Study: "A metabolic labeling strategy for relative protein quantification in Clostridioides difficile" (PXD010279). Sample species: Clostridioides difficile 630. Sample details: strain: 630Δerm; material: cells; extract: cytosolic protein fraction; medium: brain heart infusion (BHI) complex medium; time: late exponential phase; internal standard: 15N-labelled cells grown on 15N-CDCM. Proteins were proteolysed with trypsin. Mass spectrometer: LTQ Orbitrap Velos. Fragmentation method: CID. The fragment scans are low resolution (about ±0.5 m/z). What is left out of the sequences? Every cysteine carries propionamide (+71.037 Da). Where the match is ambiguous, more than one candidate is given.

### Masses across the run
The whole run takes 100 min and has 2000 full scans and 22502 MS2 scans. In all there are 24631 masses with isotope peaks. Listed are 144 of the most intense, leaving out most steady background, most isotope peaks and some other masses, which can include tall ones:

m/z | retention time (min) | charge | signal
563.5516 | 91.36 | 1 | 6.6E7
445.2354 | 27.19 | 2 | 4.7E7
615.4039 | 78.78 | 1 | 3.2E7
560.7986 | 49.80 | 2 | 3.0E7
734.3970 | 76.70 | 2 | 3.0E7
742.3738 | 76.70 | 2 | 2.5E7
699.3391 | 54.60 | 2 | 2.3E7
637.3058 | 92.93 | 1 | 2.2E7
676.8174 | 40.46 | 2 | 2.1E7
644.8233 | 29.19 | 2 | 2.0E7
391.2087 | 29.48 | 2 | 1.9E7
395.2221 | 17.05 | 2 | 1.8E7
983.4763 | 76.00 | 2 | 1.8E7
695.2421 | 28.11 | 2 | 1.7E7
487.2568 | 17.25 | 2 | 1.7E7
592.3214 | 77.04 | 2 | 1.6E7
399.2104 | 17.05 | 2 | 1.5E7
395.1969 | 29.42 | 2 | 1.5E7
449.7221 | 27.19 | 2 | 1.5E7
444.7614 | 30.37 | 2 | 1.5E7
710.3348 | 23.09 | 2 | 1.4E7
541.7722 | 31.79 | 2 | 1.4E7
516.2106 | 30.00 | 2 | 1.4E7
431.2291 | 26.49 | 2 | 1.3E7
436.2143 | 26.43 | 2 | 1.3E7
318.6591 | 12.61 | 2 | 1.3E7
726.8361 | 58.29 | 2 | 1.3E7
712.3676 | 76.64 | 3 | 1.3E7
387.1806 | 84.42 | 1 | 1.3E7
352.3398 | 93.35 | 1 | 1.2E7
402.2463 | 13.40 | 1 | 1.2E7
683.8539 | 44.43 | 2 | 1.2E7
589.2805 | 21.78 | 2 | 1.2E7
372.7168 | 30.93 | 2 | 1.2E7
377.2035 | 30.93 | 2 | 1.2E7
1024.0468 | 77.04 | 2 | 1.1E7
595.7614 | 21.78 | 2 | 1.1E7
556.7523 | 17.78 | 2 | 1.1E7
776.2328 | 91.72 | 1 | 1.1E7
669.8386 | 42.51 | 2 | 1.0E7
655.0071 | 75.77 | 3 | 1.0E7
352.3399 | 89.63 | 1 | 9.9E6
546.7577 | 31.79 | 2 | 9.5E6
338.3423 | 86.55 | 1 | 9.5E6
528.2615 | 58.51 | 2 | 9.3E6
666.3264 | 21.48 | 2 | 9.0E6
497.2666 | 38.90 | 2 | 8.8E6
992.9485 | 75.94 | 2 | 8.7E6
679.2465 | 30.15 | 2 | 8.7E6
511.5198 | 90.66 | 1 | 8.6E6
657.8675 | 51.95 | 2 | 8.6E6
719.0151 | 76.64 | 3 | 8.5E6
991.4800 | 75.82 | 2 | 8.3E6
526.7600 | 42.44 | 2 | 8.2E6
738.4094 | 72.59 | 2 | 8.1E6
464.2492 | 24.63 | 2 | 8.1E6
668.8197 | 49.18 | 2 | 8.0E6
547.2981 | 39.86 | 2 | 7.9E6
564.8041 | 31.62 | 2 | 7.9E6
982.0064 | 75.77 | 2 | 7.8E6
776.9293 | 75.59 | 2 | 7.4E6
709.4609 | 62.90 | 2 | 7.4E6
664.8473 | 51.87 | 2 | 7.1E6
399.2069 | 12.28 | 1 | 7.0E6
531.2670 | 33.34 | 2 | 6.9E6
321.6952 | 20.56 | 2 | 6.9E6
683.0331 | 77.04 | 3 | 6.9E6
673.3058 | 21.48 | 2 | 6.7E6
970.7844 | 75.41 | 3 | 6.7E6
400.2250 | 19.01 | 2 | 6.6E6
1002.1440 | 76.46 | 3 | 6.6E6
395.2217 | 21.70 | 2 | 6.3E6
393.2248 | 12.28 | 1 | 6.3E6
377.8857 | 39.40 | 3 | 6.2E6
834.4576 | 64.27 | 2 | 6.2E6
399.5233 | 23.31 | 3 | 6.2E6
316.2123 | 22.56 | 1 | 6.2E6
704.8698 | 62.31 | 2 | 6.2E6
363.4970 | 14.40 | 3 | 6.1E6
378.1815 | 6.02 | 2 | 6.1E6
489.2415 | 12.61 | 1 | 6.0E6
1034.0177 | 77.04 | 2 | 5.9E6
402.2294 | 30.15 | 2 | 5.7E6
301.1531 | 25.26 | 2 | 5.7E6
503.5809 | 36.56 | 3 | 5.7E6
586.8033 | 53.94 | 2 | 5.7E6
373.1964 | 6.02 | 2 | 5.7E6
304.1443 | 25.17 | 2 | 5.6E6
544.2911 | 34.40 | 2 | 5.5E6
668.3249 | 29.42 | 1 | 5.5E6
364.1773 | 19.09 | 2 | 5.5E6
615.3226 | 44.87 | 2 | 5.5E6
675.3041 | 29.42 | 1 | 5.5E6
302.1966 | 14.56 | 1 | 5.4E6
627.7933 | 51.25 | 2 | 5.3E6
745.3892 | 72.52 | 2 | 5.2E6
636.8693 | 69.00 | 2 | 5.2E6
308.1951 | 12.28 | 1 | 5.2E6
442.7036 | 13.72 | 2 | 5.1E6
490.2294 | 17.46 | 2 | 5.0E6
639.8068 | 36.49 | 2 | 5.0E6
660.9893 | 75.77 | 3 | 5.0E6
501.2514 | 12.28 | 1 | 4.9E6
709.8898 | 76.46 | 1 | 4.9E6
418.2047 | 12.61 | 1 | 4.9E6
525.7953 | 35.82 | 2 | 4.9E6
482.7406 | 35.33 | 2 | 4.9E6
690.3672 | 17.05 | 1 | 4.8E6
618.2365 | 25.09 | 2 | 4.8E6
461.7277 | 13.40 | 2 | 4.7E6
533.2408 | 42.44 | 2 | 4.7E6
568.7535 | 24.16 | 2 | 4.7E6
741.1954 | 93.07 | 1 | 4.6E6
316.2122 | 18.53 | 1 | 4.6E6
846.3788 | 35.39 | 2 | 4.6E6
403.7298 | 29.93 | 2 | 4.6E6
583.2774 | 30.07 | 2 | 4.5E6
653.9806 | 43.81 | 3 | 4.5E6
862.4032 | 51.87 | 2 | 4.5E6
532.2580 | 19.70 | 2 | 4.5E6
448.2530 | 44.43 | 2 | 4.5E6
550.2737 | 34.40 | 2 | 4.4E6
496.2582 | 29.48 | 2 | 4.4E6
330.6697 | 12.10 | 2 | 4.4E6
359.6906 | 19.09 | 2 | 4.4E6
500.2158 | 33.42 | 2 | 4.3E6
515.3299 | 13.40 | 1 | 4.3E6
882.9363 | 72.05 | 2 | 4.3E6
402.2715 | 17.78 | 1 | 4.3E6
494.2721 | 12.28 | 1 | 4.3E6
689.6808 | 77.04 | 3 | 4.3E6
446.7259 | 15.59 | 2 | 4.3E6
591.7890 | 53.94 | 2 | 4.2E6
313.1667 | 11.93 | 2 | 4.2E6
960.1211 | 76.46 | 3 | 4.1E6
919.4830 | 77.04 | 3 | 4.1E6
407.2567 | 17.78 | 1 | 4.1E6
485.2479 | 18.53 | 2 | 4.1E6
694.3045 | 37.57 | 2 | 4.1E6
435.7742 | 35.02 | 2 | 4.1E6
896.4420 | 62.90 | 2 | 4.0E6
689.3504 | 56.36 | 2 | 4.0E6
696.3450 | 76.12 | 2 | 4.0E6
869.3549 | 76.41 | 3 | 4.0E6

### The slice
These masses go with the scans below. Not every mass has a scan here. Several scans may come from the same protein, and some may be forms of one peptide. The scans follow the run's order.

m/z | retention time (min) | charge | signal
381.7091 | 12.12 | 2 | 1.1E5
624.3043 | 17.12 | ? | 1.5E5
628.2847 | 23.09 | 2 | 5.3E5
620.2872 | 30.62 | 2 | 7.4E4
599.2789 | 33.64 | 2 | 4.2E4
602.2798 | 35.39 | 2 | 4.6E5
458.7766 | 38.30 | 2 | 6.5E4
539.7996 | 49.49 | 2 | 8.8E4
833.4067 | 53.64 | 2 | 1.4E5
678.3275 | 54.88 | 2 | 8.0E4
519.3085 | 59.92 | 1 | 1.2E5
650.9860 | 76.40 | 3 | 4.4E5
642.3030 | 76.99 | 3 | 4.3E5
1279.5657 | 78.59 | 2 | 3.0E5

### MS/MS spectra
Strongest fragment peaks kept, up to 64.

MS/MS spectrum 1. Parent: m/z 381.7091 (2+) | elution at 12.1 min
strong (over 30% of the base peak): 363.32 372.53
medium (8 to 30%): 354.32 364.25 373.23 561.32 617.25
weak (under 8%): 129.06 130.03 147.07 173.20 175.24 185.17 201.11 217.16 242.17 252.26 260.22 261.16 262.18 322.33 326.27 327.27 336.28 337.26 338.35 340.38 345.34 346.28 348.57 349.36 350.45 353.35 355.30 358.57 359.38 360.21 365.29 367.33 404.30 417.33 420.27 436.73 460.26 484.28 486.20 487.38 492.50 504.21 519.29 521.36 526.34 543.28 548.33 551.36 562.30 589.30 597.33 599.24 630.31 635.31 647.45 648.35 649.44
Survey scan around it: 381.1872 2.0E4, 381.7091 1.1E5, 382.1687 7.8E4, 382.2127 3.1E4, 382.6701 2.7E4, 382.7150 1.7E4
Candidate: QLTGTSR
Conf.: more likely than not, 75%
From: Type I-B CRISPR-associated protein Cas8b1/Cst1 (CD630_24540, Q182E0), if the peptide is right
Peaks accounted for:
* 326.27 = b3-NH3
* 345.34 = y3-H2O
* 363.32 = y3
* 372.53 = parent-H2O 2+
* 420.27 = y4
* 484.28 = b5-NH3
* 521.36 = y5
* 617.25 = y6-NH3

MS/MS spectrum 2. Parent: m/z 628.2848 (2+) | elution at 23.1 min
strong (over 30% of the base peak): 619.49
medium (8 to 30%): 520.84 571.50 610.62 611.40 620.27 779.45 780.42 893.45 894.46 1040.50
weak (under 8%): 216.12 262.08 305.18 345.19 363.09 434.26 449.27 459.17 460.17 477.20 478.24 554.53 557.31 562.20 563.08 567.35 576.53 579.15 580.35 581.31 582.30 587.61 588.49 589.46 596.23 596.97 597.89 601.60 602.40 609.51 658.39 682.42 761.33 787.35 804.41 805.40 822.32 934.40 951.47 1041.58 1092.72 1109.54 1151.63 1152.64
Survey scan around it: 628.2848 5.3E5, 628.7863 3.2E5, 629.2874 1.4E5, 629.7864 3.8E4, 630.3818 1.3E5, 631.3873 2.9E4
Candidate: NTM[Oxidation]NPTFEGTK
Conf.: almost certain, 99%
From: Aspartokinase (dapG, Q18BI5)
Peaks accounted for:
* 216.12 = b2
* 305.18 = y3
* 363.09 = b3
* 434.26 = y4
* 459.17 = b4-H2O
* 460.17 = b4-NH3
* 477.20 = b4
* 478.24 = b4 13C
* 520.84 = y9 2+
* 571.50 = y10 2+
* 581.31 = y5
* 582.30 = y5 13C
* 619.49 = parent-H2O 2+
* 779.45 = y7
* 780.42 = y7 13C
* 822.32 = b7
* 893.45 = y8
* 894.46 = y8 13C
* 934.40 = b8-NH3
* 951.47 = b8
* 1040.50 = y9
* 1041.58 = y9 13C

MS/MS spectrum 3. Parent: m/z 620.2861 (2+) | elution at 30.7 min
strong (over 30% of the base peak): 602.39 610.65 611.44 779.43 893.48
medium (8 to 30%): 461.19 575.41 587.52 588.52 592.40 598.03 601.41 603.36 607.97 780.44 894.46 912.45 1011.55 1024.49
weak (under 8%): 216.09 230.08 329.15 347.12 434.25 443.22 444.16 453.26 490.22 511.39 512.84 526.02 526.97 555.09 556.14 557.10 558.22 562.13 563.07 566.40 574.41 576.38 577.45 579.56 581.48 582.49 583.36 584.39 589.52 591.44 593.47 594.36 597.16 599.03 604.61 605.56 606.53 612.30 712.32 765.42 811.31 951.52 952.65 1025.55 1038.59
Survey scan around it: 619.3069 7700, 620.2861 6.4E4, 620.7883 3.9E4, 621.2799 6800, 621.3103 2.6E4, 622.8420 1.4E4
Compared with scan 2, the neutral mass is about 16.00 Da lighter. The peaks in common include scan 2's b2, y4, y7 and y8. Shifted by that mass: scan 2's b3 to 347.12, b4 to 461.19, y9 to 1024.49.
Candidate: NTMNPTFEGTK
Conf.: almost certain, 99%
From: Aspartokinase (dapG, Q18BI5)
Peaks accounted for:
* 216.09 = b2
* 230.08 = y2-H2O
* 329.15 = b3-H2O
* 347.12 = b3
* 434.25 = y4
* 443.22 = b4-H2O
* 444.16 = b4-NH3
* 461.19 = b4
* 558.22 = b5
* 611.44 = parent-H2O 2+
* 779.43 = y7
* 780.44 = y7 13C
* 893.48 = y8
* 894.46 = y8 13C
* 1024.49 = y9
* 1025.55 = y9 13C

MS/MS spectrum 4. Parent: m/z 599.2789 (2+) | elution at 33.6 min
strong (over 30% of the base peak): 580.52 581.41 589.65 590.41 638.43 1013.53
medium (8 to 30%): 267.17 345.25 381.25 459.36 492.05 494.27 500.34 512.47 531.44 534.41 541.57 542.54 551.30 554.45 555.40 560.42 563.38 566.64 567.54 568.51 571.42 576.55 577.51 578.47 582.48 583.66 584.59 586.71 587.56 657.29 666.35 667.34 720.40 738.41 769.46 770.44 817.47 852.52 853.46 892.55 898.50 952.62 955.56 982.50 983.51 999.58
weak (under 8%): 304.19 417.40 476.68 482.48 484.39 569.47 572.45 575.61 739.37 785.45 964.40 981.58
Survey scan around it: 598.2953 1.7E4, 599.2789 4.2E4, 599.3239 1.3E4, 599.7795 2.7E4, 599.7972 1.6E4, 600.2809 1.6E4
Candidate: IADEMSGIM[Oxidation]SK
Conf.: almost certain, 99%
From: Aspartokinase (dapG, Q18BI5)
Peaks accounted for:
* 381.25 = y3
* 494.27 = y4
* 551.30 = y5
* 560.42 = b5
* 638.43 = y6
* 769.46 = y7
* 770.44 = y7 13C
* 817.47 = b8
* 898.50 = y8
* 964.40 = b9
* 1013.53 = y9

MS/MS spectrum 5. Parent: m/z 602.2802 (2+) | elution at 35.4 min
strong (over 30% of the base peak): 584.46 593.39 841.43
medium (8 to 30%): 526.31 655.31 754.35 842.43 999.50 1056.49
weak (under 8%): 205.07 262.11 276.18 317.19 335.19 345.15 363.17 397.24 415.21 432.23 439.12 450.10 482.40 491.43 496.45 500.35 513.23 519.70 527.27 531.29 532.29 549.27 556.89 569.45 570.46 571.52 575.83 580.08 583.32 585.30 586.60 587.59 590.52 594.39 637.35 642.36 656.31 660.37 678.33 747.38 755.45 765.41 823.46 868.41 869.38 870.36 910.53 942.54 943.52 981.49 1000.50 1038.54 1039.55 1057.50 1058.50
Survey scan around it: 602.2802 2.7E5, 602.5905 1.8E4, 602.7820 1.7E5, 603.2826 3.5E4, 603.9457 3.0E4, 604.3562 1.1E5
Candidate: FGGTSVESYEK
Conf.: almost certain, 99%
From: Aspartokinase (dapG, Q18BI5)
Peaks accounted for:
* 205.07 = b2
* 262.11 = b3
* 276.18 = y2
* 335.19 = a4
* 345.15 = b4-H2O
* 363.17 = b4
* 432.23 = b5-H2O
* 439.12 = y3
* 450.10 = b5
* 500.35 = y9 2+
* 526.31 = y4
* 527.27 = y4 13C
* 531.29 = b6-H2O
* 532.29 = b6-H2O 13C
* 549.27 = b6
* 593.39 = parent-H2O 2+
* 655.31 = y5
* 656.31 = y5 13C
* 660.37 = b7-H2O
* 678.33 = b7
* 754.35 = y6
* 755.45 = y6 13C
* 765.41 = b8
* 841.43 = y7
* 842.43 = y7 13C
* 942.54 = y8
* 943.52 = y8 13C
* 981.49 = y9-H2O
* 999.50 = y9
* 1000.50 = y9 13C
* 1056.49 = y10
* 1057.50 = b10
* 1058.50 = b10 13C

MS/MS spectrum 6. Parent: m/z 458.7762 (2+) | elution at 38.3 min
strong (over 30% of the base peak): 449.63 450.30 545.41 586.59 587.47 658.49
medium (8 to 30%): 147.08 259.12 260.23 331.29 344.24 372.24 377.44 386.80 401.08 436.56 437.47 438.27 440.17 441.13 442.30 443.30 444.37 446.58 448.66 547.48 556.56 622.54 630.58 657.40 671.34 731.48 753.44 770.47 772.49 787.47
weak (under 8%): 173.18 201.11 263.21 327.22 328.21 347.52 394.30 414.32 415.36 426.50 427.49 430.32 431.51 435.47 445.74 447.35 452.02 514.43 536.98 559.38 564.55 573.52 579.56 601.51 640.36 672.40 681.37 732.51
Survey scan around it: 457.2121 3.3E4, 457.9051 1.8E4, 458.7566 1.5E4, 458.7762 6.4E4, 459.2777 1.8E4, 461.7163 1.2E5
Candidate: SGNITLAIK
Conf.: almost certain, 99%
From: Aspartokinase (dapG, Q18BI5)
Peaks accounted for:
* 147.08 = y1
* 259.12 = b3
* 260.23 = y2
* 331.29 = y3
* 344.24 = a4
* 372.24 = b4
* 386.80 = y7 2+
* 415.36 = y8 2+
* 444.37 = y4
* 449.63 = parent-H2O 2+
* 545.41 = y5
* 640.36 = b7-NH3
* 657.40 = b7
* 658.49 = y6
* 753.44 = b8-NH3
* 770.47 = b8
* 772.49 = y7

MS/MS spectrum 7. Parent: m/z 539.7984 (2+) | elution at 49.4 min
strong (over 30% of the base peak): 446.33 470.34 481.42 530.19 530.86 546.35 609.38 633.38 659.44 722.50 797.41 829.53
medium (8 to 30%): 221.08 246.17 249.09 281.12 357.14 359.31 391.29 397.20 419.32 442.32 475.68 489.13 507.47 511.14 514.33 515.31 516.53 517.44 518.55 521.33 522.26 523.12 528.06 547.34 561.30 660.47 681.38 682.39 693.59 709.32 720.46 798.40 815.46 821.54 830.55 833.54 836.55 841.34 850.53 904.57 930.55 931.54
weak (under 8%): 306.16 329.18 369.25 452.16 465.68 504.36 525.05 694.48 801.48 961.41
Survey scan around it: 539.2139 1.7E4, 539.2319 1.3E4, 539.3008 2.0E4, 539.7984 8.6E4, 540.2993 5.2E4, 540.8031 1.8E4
Candidate: GAEVLYSIAR
Conf.: almost certain, 99%
From: tRNA (Uracil-5-)-methyltransferase (CD630_04060, Q188J6)
Peaks accounted for:
* 246.17 = y2
* 329.18 = a4
* 357.14 = b4
* 359.31 = y3
* 442.32 = a5
* 446.33 = y4
* 452.16 = b5-H2O
* 470.34 = b5
* 530.86 = parent-H2O 2+
* 609.38 = y5
* 633.38 = b6
* 720.46 = b7
* 722.50 = y6
* 815.46 = b8-H2O
* 821.54 = y7
* 833.54 = b8
* 904.57 = b9

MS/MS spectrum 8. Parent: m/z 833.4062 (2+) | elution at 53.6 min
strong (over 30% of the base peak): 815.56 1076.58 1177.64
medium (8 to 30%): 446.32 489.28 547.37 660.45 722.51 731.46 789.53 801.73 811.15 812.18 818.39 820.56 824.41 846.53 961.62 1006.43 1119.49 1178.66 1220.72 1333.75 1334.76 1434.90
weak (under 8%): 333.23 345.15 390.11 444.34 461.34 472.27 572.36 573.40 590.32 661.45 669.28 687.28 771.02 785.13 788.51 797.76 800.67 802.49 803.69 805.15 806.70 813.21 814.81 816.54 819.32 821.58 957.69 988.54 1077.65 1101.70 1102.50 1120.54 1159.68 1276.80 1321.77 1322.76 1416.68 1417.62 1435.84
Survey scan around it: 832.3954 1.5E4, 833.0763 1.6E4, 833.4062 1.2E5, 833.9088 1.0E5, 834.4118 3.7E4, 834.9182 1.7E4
Candidate: GFQGVTDDGEITTLGR
Conf.: almost certain, 99%
From: Aspartokinase (dapG, Q18BI5)
Peaks accounted for:
* 333.23 = b3
* 345.15 = y3
* 390.11 = b4
* 446.32 = y4
* 461.34 = a5
* 472.27 = b5-NH3
* 489.28 = b5
* 547.37 = y5
* 572.36 = b6-H2O
* 573.40 = b6-NH3
* 590.32 = b6
* 660.45 = y6
* 661.45 = y6 13C
* 687.28 = b7-H2O
* 722.51 = y14-H2O 2+
* 731.46 = y14 2+
* 789.53 = y7
* 805.15 = y15 2+
* 824.41 = parent-H2O 2+
* 846.53 = y8
* 961.62 = y9
* 988.54 = b10-H2O
* 1006.43 = b10
* 1076.58 = y10
* 1077.65 = y10 13C
* 1119.49 = b11
* 1120.54 = b11 13C
* 1159.68 = y11-H2O
* 1177.64 = y11
* 1178.66 = y11 13C
* 1220.72 = b12
* 1276.80 = y12
* 1321.77 = b13
* 1322.76 = b13 13C
* 1333.75 = y13
* 1334.76 = y13 13C
* 1416.68 = b14-H2O

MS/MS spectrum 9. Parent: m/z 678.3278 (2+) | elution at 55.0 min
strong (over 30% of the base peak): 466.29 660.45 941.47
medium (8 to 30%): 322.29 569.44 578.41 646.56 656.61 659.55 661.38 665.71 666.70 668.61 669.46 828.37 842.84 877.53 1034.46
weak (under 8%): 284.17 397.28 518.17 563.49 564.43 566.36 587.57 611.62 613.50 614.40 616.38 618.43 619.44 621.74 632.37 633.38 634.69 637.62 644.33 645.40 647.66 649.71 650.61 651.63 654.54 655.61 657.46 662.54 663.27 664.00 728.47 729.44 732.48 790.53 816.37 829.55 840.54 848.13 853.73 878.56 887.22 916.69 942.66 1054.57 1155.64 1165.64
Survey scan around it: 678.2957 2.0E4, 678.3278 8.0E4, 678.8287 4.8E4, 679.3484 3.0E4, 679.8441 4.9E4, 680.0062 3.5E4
Candidate: LSTILM[Oxidation]DEDFR
Conf.: almost certain, 99%
From: PTS system, fructose-specific IIABC component (fruABC, Q185E0)
Peaks accounted for:
* 284.17 = b3-H2O
* 322.29 = y2
* 397.28 = b4-H2O
* 566.36 = y4
* 569.44 = y9-H2O 2+
* 578.41 = y9 2+
* 663.27 = y5-H2O
* 790.53 = b7
* 828.37 = y6
* 829.55 = y6 13C
* 941.47 = y7
* 942.66 = y7 13C
* 1034.46 = b9
* 1054.57 = y8
* 1155.64 = y9

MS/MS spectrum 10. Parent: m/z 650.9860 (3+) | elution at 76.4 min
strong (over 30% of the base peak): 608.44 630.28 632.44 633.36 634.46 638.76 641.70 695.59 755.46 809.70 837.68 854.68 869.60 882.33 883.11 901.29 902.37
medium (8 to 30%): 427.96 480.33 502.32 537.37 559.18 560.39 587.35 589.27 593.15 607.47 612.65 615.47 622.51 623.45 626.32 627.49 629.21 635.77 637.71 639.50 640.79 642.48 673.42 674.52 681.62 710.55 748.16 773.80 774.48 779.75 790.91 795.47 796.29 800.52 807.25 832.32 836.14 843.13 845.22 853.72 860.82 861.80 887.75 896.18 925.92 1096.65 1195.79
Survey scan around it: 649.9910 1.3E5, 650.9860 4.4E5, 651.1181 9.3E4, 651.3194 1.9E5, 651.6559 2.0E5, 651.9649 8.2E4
Candidate: VLSFIDYEEVFQM[Oxidation]ADK with an M+1 precursor
Conf.: highly likely, 90%
From: Aspartokinase (dapG, Q18BI5)
Peaks accounted for:
* 427.96 = y7 2+
* 480.33 = y4
* 608.44 = y5
* 638.76 = y10 2+
* 755.46 = y6
* 809.70 = b13 2+
* 845.22 = b14 2+
* 854.68 = y7
* 869.60 = y14 2+
* 925.92 = y15 2+
* 1096.65 = b9
* 1195.79 = b10

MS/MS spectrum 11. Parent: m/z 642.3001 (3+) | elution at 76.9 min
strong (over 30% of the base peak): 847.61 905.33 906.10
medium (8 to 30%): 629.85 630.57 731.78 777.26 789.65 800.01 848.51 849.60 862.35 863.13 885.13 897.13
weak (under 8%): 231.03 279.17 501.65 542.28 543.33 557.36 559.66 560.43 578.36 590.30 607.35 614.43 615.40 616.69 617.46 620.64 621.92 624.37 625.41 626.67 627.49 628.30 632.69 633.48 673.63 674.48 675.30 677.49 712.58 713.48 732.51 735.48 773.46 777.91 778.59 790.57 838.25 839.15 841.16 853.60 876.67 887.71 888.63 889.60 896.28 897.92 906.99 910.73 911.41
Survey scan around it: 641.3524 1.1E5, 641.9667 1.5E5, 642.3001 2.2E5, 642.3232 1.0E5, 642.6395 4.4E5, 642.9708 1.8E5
Candidate: TEDNPQGLGCYLVMTGR
Conf.: highly likely, 90%
From: Putative phage replication protein RstA (BN1095_340168, A0A069AV83)
Peaks accounted for:
* 231.03 = b2
* 731.78 = b13 2+
* 847.61 = b15 2+

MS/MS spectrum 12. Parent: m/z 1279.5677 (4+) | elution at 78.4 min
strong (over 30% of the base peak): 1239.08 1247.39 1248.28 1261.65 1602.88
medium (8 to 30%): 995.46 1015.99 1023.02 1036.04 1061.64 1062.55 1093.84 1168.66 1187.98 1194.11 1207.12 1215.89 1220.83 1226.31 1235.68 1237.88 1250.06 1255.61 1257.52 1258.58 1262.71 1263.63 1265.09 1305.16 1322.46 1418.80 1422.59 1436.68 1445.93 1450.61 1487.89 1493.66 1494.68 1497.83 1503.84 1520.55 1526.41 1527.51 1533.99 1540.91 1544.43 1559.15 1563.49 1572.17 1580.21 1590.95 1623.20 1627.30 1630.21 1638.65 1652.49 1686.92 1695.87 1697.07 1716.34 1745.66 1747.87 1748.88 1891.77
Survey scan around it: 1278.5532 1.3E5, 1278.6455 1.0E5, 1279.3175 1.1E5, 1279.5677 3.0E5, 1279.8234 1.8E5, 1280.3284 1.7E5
Candidate: unidentified

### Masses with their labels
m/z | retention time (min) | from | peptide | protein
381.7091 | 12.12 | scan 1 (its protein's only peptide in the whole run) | QLTGTSR (uncertain) | Type I-B CRISPR-associated protein Cas8b1/Cst1 (Q182E0), if the peptide is right (rests on one peptide)
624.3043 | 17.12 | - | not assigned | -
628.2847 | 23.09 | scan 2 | NTM[Oxidation]NPTFEGTK | dapG
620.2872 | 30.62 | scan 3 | NTMNPTFEGTK | dapG
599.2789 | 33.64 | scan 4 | IADEMSGIM[Oxidation]SK | dapG
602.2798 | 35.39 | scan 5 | FGGTSVESYEK | dapG
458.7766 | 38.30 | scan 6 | SGNITLAIK | dapG
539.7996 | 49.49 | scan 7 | GAEVLYSIAR | tRNA (Uracil-5-)-methyltransferase (Q188J6)
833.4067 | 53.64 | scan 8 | GFQGVTDDGEITTLGR | dapG
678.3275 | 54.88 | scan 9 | LSTILM[Oxidation]DEDFR | fruABC
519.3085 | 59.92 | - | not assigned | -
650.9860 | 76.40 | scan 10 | VLSFIDYEEVFQM[Oxidation]ADK with an M+1 precursor | dapG
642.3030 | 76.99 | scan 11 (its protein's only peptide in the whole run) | TEDNPQGLGCYLVMTGR | Putative phage replication protein RstA (A0A069AV83) (rests on one peptide)
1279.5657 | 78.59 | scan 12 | not assigned | -

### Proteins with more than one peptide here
- Scans 2, 3, 4, 5, 6, 8 and 10: 6 peptides of Aspartokinase (dapG, Q18BI5). These scans cover residues 8-18, 142-157, 198-213, 228-247 and 352-362 of its 407 residues.